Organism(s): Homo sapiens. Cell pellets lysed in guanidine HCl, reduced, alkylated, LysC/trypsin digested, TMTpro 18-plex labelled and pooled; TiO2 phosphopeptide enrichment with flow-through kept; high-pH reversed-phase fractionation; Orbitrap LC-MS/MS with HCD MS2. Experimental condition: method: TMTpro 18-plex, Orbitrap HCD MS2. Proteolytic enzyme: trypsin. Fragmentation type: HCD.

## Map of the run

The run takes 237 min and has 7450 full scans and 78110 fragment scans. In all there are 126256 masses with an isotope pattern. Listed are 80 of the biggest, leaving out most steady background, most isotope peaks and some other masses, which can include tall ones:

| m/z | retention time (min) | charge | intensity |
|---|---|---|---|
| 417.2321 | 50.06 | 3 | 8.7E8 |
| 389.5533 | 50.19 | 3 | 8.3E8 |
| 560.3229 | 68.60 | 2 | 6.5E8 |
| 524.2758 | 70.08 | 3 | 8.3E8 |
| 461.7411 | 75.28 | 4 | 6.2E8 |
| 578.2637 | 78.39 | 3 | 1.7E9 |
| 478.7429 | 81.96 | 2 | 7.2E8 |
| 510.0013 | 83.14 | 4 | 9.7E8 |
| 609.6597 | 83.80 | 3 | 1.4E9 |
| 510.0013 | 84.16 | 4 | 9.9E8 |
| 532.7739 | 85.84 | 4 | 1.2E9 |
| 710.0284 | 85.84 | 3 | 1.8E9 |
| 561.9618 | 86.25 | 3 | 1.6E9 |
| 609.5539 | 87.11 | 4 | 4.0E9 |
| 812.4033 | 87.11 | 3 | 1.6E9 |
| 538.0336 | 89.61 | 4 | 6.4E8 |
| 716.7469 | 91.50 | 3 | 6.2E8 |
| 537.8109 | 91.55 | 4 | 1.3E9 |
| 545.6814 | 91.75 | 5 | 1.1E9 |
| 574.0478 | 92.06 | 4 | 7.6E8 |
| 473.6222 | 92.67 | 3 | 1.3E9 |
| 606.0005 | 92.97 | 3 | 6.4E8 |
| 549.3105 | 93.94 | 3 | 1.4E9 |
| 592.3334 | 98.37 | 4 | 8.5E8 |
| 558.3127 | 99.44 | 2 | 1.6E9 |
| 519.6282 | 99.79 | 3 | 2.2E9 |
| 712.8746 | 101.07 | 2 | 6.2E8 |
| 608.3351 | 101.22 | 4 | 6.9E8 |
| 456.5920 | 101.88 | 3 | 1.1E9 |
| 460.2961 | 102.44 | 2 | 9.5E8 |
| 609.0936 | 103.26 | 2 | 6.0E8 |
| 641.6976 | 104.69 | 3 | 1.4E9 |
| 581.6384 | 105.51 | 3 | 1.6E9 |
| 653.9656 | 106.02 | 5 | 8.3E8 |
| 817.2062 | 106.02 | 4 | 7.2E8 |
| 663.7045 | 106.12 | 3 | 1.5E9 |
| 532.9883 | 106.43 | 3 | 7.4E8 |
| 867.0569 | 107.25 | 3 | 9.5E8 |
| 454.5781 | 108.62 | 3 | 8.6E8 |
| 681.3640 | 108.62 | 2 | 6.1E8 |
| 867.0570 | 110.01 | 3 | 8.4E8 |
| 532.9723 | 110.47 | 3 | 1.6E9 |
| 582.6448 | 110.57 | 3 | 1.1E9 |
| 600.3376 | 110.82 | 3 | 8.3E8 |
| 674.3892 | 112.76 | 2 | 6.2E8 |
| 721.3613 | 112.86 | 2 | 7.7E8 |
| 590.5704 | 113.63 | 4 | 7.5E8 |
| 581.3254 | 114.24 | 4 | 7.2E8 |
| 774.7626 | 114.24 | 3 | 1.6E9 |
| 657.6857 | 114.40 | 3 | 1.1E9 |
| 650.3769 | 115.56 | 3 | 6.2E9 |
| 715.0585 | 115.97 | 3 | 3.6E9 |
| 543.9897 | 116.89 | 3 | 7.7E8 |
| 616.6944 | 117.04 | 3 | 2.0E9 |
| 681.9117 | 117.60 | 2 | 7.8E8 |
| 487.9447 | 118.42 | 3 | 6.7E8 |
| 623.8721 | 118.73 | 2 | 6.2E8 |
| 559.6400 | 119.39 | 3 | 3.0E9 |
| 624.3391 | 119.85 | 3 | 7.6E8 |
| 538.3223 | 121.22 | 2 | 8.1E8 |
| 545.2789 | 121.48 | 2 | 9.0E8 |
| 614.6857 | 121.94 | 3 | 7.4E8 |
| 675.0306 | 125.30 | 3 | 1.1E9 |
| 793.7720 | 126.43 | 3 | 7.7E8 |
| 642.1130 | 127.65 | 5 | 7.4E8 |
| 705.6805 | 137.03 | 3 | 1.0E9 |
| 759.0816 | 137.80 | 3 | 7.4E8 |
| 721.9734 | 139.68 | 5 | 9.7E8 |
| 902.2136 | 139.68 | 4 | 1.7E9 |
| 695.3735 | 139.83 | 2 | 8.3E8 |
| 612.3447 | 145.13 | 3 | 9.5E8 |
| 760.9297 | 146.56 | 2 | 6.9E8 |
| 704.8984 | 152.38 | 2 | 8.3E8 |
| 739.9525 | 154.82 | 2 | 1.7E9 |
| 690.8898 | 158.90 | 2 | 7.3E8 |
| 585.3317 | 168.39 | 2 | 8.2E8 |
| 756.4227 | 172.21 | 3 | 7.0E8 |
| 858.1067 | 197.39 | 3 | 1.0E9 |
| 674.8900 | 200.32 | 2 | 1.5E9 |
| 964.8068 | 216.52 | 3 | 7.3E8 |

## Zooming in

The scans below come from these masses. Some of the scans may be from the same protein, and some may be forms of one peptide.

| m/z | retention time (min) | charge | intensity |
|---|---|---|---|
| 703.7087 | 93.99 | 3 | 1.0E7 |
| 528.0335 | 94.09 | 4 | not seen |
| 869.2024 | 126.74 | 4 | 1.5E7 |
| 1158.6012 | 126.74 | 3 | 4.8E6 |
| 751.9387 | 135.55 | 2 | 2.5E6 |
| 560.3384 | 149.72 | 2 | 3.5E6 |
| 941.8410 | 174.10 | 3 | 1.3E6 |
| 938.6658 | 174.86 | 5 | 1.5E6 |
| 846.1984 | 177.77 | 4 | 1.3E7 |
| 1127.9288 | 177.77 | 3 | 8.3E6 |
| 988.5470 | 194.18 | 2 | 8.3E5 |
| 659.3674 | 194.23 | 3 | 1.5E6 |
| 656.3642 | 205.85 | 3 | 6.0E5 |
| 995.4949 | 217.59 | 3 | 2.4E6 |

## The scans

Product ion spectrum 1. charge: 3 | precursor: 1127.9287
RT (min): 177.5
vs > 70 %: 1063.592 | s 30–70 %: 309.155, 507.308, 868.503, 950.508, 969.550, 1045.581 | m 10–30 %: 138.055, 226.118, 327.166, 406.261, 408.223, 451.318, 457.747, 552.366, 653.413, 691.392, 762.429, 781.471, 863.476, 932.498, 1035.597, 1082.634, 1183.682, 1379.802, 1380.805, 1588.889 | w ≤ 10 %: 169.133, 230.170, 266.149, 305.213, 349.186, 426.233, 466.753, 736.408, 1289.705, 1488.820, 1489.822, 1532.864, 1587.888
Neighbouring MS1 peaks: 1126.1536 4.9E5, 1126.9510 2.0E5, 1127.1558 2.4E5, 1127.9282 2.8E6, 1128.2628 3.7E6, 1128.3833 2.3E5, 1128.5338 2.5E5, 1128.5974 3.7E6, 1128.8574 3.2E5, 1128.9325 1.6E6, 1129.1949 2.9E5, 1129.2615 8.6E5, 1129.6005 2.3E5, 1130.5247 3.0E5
Candidate: (+304.21)-TTPSATSLPQTVVM(+15.99)TS(+79.97)PVTLTSQTTK(+304.21) - fairly confident, 90%; alternatively (+304.21)-TTPSATSLPQTVVM(+15.99)T(+79.97)SPVTLTSQTTK(+304.21) - doubtful, 5%
Protein: Cyclic AMP-dependent transcription factor ATF-1 (ATF1, P18846)
Interpreted peaks (first sequence):
m/z 226.118: internal PQ
m/z 305.213: whole tag
m/z 309.155: internal PQT-H2O
m/z 327.166: internal PQT
m/z 406.261: b1
m/z 426.233: internal SLPQ
m/z 451.318: y1
m/z 507.308: b2
m/z 552.366: y2
m/z 653.413: y3
m/z 691.392: b4
m/z 762.429: b5
m/z 781.471: y4
m/z 863.476: b6
m/z 868.503: y5
m/z 932.498: b7-H2O
m/z 950.508: b7
m/z 969.550: y6
m/z 1035.597: a8
m/z 1045.581: b8-H2O
m/z 1063.592: b8
m/z 1082.634: y7
m/z 1183.682: y8
m/z 1379.802: y10
m/z 1380.805: y10 M+1
m/z 1488.820: b12
m/z 1489.822: b12 M+1
m/z 1587.888: b13
m/z 1588.889: b13 M+1

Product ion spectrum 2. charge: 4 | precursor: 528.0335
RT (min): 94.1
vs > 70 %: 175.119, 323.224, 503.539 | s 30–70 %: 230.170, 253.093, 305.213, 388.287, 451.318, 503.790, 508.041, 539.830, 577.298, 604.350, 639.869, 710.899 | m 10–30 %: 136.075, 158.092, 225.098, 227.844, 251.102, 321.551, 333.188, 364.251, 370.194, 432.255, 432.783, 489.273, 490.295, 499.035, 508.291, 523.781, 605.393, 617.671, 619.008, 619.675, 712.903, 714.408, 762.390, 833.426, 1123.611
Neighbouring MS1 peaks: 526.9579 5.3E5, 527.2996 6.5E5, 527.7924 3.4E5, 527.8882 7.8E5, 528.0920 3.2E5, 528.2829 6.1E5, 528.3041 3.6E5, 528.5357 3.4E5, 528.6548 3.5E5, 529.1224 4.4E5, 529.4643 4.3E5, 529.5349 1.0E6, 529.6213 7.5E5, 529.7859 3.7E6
Candidate: (+304.21)-RK(+304.21)SES(+79.97)ATC(+57.02)NLVR - tentative, 60%; alternatively (+304.21)-RK(+304.21)S(+79.97)ESATC(+57.02)NLVR - doubtful, 30%
Protein: Ski-like protein (SKIL, P12757)
Interpreted peaks (first sequence):
m/z 158.092: y1-NH3
m/z 175.119: y1
m/z 305.213: whole tag
m/z 503.539: parent-H3PO4^4
m/z 503.790: parent-H3PO4^4 M+1
m/z 523.781: parent-NH3^4
m/z 762.390: y6
m/z 833.426: y7

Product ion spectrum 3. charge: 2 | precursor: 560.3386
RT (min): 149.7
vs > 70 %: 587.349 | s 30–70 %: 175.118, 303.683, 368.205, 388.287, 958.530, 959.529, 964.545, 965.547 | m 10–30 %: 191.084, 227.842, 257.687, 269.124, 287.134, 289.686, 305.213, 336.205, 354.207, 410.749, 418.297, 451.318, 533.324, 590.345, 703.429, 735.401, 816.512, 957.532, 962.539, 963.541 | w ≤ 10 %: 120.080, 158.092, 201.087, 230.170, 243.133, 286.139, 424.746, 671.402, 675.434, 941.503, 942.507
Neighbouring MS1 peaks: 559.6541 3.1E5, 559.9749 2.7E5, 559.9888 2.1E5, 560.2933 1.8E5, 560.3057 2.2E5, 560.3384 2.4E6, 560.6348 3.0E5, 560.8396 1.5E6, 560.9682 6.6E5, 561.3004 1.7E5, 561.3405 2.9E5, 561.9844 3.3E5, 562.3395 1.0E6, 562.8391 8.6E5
Candidate: (+304.21)-LDGLLER - leaning, 70%; alternatively (+304.21)-IDGILER - doubtful, 25%
Protein: Nucleosome-remodeling factor subunit BPTF (BPTF, Q12830) (or a close relative)
Interpreted peaks (first sequence):
m/z 158.092: y1-NH3
m/z 175.118: y1
m/z 286.139: internal DGL
m/z 287.134: y2-NH3
m/z 305.213: whole tag
m/z 418.297: b1
m/z 533.324: b2
m/z 587.349: y5
m/z 590.345: b3
m/z 675.434: a4
m/z 703.429: b4
m/z 816.512: b5

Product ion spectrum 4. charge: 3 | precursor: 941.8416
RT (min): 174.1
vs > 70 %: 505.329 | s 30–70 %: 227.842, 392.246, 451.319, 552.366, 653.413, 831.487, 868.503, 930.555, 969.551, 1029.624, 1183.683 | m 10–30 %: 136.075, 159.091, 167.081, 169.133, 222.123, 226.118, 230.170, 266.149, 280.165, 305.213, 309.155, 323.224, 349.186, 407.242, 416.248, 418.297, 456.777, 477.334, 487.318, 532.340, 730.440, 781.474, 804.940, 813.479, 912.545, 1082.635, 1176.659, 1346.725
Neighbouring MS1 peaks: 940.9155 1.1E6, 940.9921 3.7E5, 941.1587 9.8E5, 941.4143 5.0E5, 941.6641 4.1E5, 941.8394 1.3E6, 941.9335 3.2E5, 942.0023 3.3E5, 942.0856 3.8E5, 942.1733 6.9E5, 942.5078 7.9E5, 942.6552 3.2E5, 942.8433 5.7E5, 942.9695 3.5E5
Relative to scan 1, the neutral mass is about 558.26 Da lighter. The peaks in common include scan 1's y1, y2, y3, y4, y5, y6, y7 and y8. Shifted by that mass: that scan's b7 to 392.246 (b1 here), b8 to 505.329 (b2 here), b12 to 930.555 (b6 here), b13 to 1029.624 (b7 here).
Candidate: (+304.21)-SLPQTVVM(+15.99)TS(+79.97)PVTLTSQTTK(+304.21) - fairly confident, 90%; alternatively (+304.21)-SLPQTVVM(+15.99)T(+79.97)SPVTLTSQTTK(+304.21) - doubtful, 10%
Protein: Cyclic AMP-dependent transcription factor ATF-1 (ATF1, P18846)
Interpreted peaks (first sequence):
m/z 226.118: internal PQ
m/z 305.213: whole tag
m/z 392.246: b1
m/z 451.319: y1
m/z 477.334: a2
m/z 487.318: b2-H2O
m/z 505.329: b2
m/z 552.366: y2
m/z 653.413: y3
m/z 730.440: b4
m/z 781.474: y4
m/z 813.479: b5-H2O
m/z 831.487: b5
m/z 868.503: y5
m/z 912.545: b6-H2O
m/z 930.555: b6
m/z 969.551: y6
m/z 1029.624: b7
m/z 1082.635: y7
m/z 1176.659: b8
m/z 1183.683: y8
m/z 1346.725: b10-H3PO4

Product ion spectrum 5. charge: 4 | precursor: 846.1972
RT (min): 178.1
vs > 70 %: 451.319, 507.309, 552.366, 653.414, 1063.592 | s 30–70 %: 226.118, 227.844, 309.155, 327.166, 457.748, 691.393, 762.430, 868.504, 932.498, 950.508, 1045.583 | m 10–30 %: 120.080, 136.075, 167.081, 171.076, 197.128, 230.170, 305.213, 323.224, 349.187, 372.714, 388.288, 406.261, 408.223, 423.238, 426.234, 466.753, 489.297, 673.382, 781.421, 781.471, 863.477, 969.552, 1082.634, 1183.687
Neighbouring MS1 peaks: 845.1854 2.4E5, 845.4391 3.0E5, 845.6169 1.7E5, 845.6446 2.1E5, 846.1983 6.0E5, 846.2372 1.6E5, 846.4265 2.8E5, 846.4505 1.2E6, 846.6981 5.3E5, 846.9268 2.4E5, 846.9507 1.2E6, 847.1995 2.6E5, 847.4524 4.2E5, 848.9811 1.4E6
The same neutral mass as scan 1, at another charge. The peaks in common include that scan's y1, y2, y3, y4, y5, y6, y7 and y8.
Candidate: (+304.21)-TTPSATSLPQTVVM(+15.99)TS(+79.97)PVTLTSQTTK(+304.21) - leaning, 70%; alternatively (+304.21)-TTPSATSLPQT(+79.97)VVM(+15.99)TSPVTLTSQTTK(+304.21) - doubtful, 20%; alternatively (+304.21)-TTPSATSLPQTVVM(+15.99)T(+79.97)SPVTLTSQTTK(+304.21) - doubtful, 10%
Protein: Cyclic AMP-dependent transcription factor ATF-1 (ATF1, P18846)
Interpreted peaks (first sequence):
m/z 197.128: internal PV
m/z 226.118: internal PQ
m/z 305.213: whole tag
m/z 309.155: internal PQT-H2O
m/z 327.166: internal PQT
m/z 406.261: b1
m/z 426.234: internal SLPQ
m/z 451.319: y1
m/z 489.297: b2-H2O
m/z 507.309: b2
m/z 552.366: y2
m/z 653.414: y3
m/z 673.382: b4-H2O
m/z 691.393: b4
m/z 762.430: b5
m/z 781.471: y4
m/z 863.477: b6
m/z 868.504: y5
m/z 932.498: b7-H2O
m/z 950.508: b7
m/z 969.552: y6
m/z 1045.583: b8-H2O
m/z 1063.592: b8
m/z 1082.634: y7
m/z 1183.687: y8

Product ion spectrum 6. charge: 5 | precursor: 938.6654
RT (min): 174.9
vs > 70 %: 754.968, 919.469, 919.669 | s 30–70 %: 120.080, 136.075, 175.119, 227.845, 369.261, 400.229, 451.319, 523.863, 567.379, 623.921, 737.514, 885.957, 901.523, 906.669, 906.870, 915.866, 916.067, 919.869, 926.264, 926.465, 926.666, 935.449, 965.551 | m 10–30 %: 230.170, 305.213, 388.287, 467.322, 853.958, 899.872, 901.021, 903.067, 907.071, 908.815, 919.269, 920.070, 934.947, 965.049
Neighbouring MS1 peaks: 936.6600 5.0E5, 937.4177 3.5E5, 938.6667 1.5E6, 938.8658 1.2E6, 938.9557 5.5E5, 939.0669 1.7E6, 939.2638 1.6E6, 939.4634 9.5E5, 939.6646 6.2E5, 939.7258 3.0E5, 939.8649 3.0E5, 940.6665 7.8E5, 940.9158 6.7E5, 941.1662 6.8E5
Candidate: unidentified

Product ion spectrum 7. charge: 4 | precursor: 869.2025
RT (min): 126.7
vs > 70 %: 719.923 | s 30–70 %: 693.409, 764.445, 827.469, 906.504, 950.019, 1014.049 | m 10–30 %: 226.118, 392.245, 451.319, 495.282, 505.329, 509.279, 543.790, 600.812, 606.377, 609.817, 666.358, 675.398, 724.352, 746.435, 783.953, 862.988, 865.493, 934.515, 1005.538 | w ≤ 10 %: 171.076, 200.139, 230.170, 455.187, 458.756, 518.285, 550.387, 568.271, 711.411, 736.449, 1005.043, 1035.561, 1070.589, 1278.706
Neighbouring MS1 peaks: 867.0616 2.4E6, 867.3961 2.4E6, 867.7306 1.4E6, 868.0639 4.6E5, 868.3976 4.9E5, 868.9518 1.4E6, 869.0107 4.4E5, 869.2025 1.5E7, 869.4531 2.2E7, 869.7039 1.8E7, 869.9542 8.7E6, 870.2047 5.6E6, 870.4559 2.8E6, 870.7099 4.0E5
Candidate: (+304.21)-SLTSATS(+79.97)TSNIQSSASQPPRPQQGQVK(+304.21) - fairly confident, 85%; alternatively (+304.21)-SLTSATST(+79.97)SNIQSSASQPPRPQQGQVK(+304.21) - doubtful, 10%
Protein: Nucleosome-remodeling factor subunit BPTF (BPTF, Q12830)
Interpreted peaks (first sequence):
m/z 226.118: internal QP
m/z 392.245: b1
m/z 451.319: y1
m/z 505.329: b2
m/z 550.387: y2
m/z 606.377: b3
m/z 675.398: b4-H2O
m/z 693.409: b4
m/z 711.411: y10-NH3^2
m/z 719.923: y10^2
m/z 736.449: a5
m/z 746.435: b5-H2O
m/z 764.445: b5
m/z 783.953: y11^2
m/z 827.469: y12^2
m/z 862.988: y13^2
m/z 865.493: b6
m/z 906.504: y14^2
m/z 934.515: b7-H3PO4
m/z 950.019: y15^2
m/z 1005.043: y16-H2O^2
m/z 1005.538: y16-NH3^2
m/z 1014.049: y16^2
m/z 1035.561: b8-H3PO4
m/z 1070.589: y17^2

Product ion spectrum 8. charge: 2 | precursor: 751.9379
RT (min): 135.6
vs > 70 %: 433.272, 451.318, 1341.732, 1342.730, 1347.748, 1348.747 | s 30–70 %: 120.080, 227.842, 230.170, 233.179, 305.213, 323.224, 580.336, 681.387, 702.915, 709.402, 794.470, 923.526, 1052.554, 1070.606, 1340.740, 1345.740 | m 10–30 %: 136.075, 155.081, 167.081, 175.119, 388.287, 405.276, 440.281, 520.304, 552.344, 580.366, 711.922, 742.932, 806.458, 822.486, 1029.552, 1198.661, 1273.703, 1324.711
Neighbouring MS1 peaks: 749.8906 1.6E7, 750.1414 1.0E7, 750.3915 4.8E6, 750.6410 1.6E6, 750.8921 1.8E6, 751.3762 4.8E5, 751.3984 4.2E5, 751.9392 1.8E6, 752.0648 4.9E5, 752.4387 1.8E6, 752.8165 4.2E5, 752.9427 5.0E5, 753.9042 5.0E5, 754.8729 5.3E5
Candidate: (+304.21)-QFTLEEK(+304.21) - confident, 99%
Protein: Nucleosome-remodeling factor subunit BPTF (BPTF, Q12830)
Interpreted peaks:
m/z 120.080: F immonium
m/z 305.213: whole tag
m/z 405.276: a1
m/z 433.272: b1
m/z 451.318: y1
m/z 552.344: a2
m/z 580.336: b2
m/z 580.366: y2
m/z 681.387: b3
m/z 709.402: y3
m/z 742.932: parent-H2O^2
m/z 794.470: b4
m/z 822.486: y4
m/z 1052.554: b6
m/z 1070.606: y6

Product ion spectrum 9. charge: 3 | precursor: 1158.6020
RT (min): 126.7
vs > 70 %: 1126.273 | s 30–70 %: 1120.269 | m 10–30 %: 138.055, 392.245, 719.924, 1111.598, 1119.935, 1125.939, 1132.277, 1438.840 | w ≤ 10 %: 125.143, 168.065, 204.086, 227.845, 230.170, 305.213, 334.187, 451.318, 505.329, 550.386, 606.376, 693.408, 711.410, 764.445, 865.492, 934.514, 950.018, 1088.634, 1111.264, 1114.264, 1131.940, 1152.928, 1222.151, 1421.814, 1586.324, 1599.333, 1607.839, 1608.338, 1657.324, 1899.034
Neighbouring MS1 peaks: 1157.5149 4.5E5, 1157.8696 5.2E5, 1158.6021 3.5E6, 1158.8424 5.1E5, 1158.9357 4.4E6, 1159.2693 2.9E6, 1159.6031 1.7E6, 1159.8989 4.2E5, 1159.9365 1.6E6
Candidate: (+304.21)-SLTSATS(+79.97)TSNIQSSASQPPRPQQGQVK(+304.21) - tentative, 40%; alternatively (+304.21)-SLTSATSTS(+79.97)NIQSSASQPPRPQQGQVK(+304.21) - doubtful, 30%; alternatively (+304.21)-SLTSATST(+79.97)SNIQSSASQPPRPQQGQVK(+304.21) - doubtful, 15%
Protein: Nucleosome-remodeling factor subunit BPTF (BPTF, Q12830)
Interpreted peaks (first sequence):
m/z 305.213: whole tag
m/z 392.245: b1
m/z 451.318: y1
m/z 505.329: b2
m/z 550.386: y2
m/z 606.376: b3
m/z 693.408: b4
m/z 711.410: y10-NH3^2
m/z 719.924: y10^2
m/z 764.445: b5
m/z 865.492: b6
m/z 934.514: b7-H3PO4
m/z 950.018: y15^2
m/z 1088.634: y7
m/z 1125.939: parent-H3PO4^3
m/z 1126.273: parent-H3PO4^3 M+1
m/z 1152.928: parent-NH3^3
m/z 1421.814: y10-NH3
m/z 1438.840: y10
m/z 1899.034: y15

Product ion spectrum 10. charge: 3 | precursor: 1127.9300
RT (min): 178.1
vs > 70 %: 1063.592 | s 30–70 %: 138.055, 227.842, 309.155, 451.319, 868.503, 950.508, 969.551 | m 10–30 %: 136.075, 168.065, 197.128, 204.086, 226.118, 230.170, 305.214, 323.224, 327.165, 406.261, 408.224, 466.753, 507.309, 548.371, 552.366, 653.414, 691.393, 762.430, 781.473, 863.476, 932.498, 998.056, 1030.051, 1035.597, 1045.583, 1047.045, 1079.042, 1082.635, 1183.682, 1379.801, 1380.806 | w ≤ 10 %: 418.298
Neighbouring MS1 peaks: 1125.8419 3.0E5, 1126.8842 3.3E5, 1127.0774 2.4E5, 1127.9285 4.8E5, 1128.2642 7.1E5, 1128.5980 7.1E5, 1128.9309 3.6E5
The same precursor as scan 1. The peaks in common include that scan's y2, y3, y4, y5, y6, y7, y8 and y10.
Candidate: (+304.21)-TTPSATSLPQTVVM(+15.99)TS(+79.97)PVTLTSQTTK(+304.21) - leaning, 75%; alternatively (+304.21)-TTPSATSLPQT(+79.97)VVM(+15.99)TSPVTLTSQTTK(+304.21) - doubtful, 15%; alternatively (+304.21)-TTPSATSLPQTVVM(+15.99)T(+79.97)SPVTLTSQTTK(+304.21) - doubtful, 5%
Protein: Cyclic AMP-dependent transcription factor ATF-1 (ATF1, P18846)
Interpreted peaks (first sequence):
m/z 197.128: internal PV
m/z 226.118: internal PQ
m/z 305.214: whole tag
m/z 309.155: internal PQT-H2O
m/z 327.165: internal PQT
m/z 406.261: b1
m/z 451.319: y1
m/z 507.309: b2
m/z 552.366: y2
m/z 653.414: y3
m/z 691.393: b4
m/z 762.430: b5
m/z 781.473: y4
m/z 863.476: b6
m/z 868.503: y5
m/z 932.498: b7-H2O
m/z 950.508: b7
m/z 969.551: y6
m/z 1035.597: a8
m/z 1045.583: b8-H2O
m/z 1063.592: b8
m/z 1082.635: y7
m/z 1183.682: y8
m/z 1379.801: y10
m/z 1380.806: y10 M+1

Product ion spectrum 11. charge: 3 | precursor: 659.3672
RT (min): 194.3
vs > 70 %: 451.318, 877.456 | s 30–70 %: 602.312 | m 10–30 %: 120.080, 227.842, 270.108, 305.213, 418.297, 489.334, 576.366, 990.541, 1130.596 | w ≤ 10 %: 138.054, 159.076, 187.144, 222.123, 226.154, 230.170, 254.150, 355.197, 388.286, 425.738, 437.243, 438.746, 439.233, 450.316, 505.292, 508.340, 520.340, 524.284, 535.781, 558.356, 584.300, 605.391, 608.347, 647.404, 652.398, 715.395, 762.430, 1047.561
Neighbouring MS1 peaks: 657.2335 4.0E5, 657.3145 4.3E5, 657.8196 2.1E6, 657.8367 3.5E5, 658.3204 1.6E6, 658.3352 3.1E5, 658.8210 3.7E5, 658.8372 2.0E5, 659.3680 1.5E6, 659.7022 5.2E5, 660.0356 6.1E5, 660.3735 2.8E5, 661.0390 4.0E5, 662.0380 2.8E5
Candidate: (+304.21)-LASADDIGTLIC(+47.98)K(+304.21) - fairly confident, 90%
Protein: Nucleosome-remodeling factor subunit BPTF (BPTF, Q12830)
Interpreted peaks:
m/z 159.076: internal AS
m/z 305.213: whole tag
m/z 418.297: b1
m/z 451.318: y1
m/z 489.334: b2
m/z 558.356: b3-H2O
m/z 576.366: b3
m/z 584.300: y2-H2O
m/z 602.312: y2
m/z 647.404: b4
m/z 715.395: y3
m/z 762.430: b5
m/z 877.456: b6
m/z 990.541: b7
m/z 1047.561: b8
m/z 1130.596: b9-H2O

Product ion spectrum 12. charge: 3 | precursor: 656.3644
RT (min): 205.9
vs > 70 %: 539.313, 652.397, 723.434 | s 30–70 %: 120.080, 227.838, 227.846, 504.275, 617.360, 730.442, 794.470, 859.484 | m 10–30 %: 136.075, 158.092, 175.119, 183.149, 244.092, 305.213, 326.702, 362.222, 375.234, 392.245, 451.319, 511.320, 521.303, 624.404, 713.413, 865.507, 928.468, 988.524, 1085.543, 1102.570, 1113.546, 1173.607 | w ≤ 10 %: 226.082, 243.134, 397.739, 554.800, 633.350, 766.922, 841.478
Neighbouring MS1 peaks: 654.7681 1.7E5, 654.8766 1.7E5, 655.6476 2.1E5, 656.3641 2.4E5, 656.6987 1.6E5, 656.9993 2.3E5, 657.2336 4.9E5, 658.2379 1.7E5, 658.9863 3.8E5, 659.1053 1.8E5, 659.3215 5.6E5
Candidate: (+304.21)-SFLAAANEEILESIR - confident, 99%
Protein: Nucleosome-remodeling factor subunit BPTF (BPTF, Q12830)
Interpreted peaks:
m/z 120.080: F immonium
m/z 158.092: y1-NH3
m/z 175.119: y1
m/z 226.082: internal NE-H2O
m/z 243.134: internal EI
m/z 244.092: internal NE
m/z 305.213: whole tag
m/z 375.234: y3
m/z 392.245: b1
m/z 504.275: y4
m/z 511.320: a2
m/z 521.303: b2-H2O
m/z 539.313: b2
m/z 617.360: y5
m/z 624.404: a3
m/z 652.397: b3
m/z 713.413: y6-NH3
m/z 723.434: b4
m/z 730.442: y6
m/z 794.470: b5
m/z 841.478: y7-H2O
m/z 859.484: y7
m/z 865.507: b6
m/z 988.524: y8
m/z 1085.543: y9-NH3
m/z 1102.570: y9
m/z 1173.607: y10

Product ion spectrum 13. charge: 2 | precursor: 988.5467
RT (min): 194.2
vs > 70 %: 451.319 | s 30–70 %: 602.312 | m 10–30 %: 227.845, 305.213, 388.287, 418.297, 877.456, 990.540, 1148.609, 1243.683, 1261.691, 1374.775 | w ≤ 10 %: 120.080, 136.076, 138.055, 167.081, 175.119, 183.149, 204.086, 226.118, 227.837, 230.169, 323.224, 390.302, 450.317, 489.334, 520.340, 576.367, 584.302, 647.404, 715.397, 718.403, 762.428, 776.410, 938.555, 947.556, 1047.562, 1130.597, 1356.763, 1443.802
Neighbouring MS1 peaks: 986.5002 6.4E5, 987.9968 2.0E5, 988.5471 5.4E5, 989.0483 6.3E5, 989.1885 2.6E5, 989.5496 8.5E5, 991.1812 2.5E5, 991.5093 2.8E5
The same neutral mass as scan 11, in a different charge state and at about the same time. Shared peaks include that scan's b4, b5, b6, b7, b8, y1, y2 and y3.
Candidate: (+304.21)-LASADDIGTLIC(+47.98)K(+304.21) - fairly confident, 90%
Protein: Nucleosome-remodeling factor subunit BPTF (BPTF, Q12830)
Interpreted peaks:
m/z 305.213: whole tag
m/z 390.302: a1
m/z 418.297: b1
m/z 451.319: y1
m/z 489.334: b2
m/z 576.367: b3
m/z 584.302: y2-H2O
m/z 602.312: y2
m/z 647.404: b4
m/z 715.397: y3
m/z 762.428: b5
m/z 877.456: b6
m/z 990.540: b7
m/z 1047.562: b8
m/z 1130.597: b9-H2O
m/z 1148.609: b9
m/z 1243.683: b10-H2O
m/z 1261.691: b10
m/z 1356.763: b11-H2O
m/z 1374.775: b11

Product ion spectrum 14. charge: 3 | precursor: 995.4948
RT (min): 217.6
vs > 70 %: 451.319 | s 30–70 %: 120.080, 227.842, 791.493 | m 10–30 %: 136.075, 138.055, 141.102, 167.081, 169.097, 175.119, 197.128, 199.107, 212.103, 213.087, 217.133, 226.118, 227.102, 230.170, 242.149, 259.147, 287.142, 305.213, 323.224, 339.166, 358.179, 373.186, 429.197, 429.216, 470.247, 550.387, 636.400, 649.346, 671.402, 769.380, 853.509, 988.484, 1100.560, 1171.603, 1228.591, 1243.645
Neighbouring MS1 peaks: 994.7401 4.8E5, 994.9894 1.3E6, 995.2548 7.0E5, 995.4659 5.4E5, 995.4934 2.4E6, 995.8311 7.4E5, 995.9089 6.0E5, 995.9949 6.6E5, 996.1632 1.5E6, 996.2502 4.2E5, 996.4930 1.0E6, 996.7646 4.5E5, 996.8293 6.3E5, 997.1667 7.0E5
Candidate: (+304.21)-PS(+79.97)SLLGAAM(+15.99)PASTSAAALQEALENAGR - doubtful, 35%; alternatively (+304.21)-PSS(+79.97)LLGAAM(+15.99)PASTSAAALQEALENAGR - doubtful, 25%
Protein: Nuclear pore complex protein Nup155 (NUP155, O75694), if the peptide is right
Interpreted peaks (first sequence):
m/z 175.119: y1
m/z 305.213: whole tag
m/z 671.402: b4-H3PO4
m/z 769.380: b4
m/z 1100.560: y10
m/z 1171.603: y11
m/z 1228.591: b9

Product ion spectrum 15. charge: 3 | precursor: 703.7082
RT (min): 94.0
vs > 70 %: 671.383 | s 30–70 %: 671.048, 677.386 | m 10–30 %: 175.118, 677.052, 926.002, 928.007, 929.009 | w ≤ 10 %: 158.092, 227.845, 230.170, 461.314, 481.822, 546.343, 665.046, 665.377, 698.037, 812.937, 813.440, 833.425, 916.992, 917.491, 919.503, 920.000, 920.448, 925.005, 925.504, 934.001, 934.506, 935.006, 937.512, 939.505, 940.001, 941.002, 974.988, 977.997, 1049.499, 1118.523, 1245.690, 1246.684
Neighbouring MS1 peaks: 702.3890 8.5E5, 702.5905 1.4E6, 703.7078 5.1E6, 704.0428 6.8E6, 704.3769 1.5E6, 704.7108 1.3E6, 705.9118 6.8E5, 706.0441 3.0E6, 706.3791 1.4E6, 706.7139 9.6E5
Candidate: (+304.21)-RK(+304.21)S(+79.97)ESATC(+57.02)NLVR - confident, 99%
Protein: Ski-like protein (SKIL, P12757)
Interpreted peaks:
m/z 158.092: y1-NH3
m/z 175.118: y1
m/z 461.314: b1
m/z 481.822: b3-H3PO4^2
m/z 546.343: b4-H3PO4^2
m/z 671.048: parent-H3PO4^3
m/z 671.383: parent-H3PO4^3 M+1
m/z 698.037: parent-NH3^3
m/z 812.937: b9-H3PO4^2
m/z 813.440: b9-H3PO4^2 M+1
m/z 833.425: y7
m/z 1049.499: y9
m/z 1118.523: y10-H3PO4

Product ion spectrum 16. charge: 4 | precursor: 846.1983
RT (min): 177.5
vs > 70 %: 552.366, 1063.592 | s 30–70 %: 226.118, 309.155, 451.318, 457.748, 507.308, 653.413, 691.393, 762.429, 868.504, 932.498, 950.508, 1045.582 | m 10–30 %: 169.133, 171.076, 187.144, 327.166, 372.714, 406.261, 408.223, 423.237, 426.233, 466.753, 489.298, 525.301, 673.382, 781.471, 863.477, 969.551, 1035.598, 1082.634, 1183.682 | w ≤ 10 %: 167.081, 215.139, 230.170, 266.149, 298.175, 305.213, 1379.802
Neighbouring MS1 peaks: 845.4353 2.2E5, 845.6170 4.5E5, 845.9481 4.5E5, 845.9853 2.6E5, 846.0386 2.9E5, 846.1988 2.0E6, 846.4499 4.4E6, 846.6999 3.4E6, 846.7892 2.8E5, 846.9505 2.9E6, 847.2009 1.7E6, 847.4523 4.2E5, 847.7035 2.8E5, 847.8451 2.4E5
The same neutral mass as scan 1, at another charge and at about the same time. Shared peaks include scan 1's y2, y3, y4, y5, y6, y7, y8 and y10.
Candidate: (+304.21)-TTPSATSLPQTVVM(+15.99)TS(+79.97)PVTLTSQTTK(+304.21) - leaning, 70%; alternatively (+304.21)-TTPSATSLPQT(+79.97)VVM(+15.99)TSPVTLTSQTTK(+304.21) - doubtful, 20%; alternatively (+304.21)-TTPSATSLPQTVVM(+15.99)T(+79.97)SPVTLTSQTTK(+304.21) - doubtful, 10%
Protein: Cyclic AMP-dependent transcription factor ATF-1 (ATF1, P18846)
Interpreted peaks (first sequence):
m/z 187.144: internal TL-CO
m/z 215.139: internal TL
m/z 226.118: internal PQ
m/z 298.175: internal SLP
m/z 305.213: whole tag
m/z 309.155: internal PQT-H2O
m/z 327.166: internal PQT
m/z 406.261: b1
m/z 426.233: internal SLPQ
m/z 451.318: y1
m/z 489.298: b2-H2O
m/z 507.308: b2
m/z 525.301: internal PQTVV
m/z 552.366: y2
m/z 653.413: y3
m/z 673.382: b4-H2O
m/z 691.393: b4
m/z 762.429: b5
m/z 781.471: y4
m/z 863.477: b6
m/z 868.504: y5
m/z 932.498: b7-H2O
m/z 950.508: b7
m/z 969.551: y6
m/z 1035.598: a8
m/z 1045.582: b8-H2O
m/z 1063.592: b8
m/z 1082.634: y7
m/z 1183.682: y8
m/z 1379.802: y10

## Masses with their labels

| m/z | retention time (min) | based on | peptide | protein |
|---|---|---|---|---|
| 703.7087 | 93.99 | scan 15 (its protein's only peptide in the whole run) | (+304.21)-RK(+304.21)S(+79.97)ESATC(+57.02)NLVR | SKIL (rests on one peptide) |
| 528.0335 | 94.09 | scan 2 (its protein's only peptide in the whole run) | (+304.21)-RK(+304.21)SES(+79.97)ATC(+57.02)NLVR (site uncertain) | SKIL (rests on one peptide) |
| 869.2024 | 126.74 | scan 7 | (+304.21)-SLTSATS(+79.97)TSNIQSSASQPPRPQQGQVK(+304.21) (site uncertain) | BPTF |
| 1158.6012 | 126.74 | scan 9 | (+304.21)-SLTSATS(+79.97)TSNIQSSASQPPRPQQGQVK(+304.21) (site uncertain) | BPTF |
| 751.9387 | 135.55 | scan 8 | (+304.21)-QFTLEEK(+304.21) | BPTF |
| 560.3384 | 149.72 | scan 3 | (+304.21)-LDGLLER (I or L uncertain) | BPTF (or a close relative) |
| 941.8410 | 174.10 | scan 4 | (+304.21)-SLPQTVVM(+15.99)TS(+79.97)PVTLTSQTTK(+304.21) (site uncertain) | ATF1 |
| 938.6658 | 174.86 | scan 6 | unassigned | - |
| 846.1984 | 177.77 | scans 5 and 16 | (+304.21)-TTPSATSLPQTVVM(+15.99)TS(+79.97)PVTLTSQTTK(+304.21) (site uncertain) | ATF1 |
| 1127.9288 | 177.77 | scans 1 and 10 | (+304.21)-TTPSATSLPQTVVM(+15.99)TS(+79.97)PVTLTSQTTK(+304.21) (site uncertain) | ATF1 |
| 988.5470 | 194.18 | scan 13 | (+304.21)-LASADDIGTLIC(+47.98)K(+304.21) | BPTF |
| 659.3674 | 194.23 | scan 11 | (+304.21)-LASADDIGTLIC(+47.98)K(+304.21) | BPTF |
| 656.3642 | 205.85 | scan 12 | (+304.21)-SFLAAANEEILESIR | BPTF |
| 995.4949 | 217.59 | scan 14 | (+304.21)-PS(+79.97)SLLGAAM(+15.99)PASTSAAALQEALENAGR (only a guess) | NUP155, if the peptide is right |

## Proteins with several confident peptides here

- Scans 1, 4, 5, 10 and 16: 2 peptides of Cyclic AMP-dependent transcription factor ATF-1 (ATF1, P18846). These scans cover residues 183-208 of its 271 residues.
- Scans 3, 7, 8, 9, 11, 12 and 13: 5 peptides of Nucleosome-remodeling factor subunit BPTF (BPTF, Q12830). These scans cover residues 547-561, 1186-1192, 1196-1202, 1346-1358 and 2246-2272 of its 3046 residues. 1 of the peptides could also come from a close relative.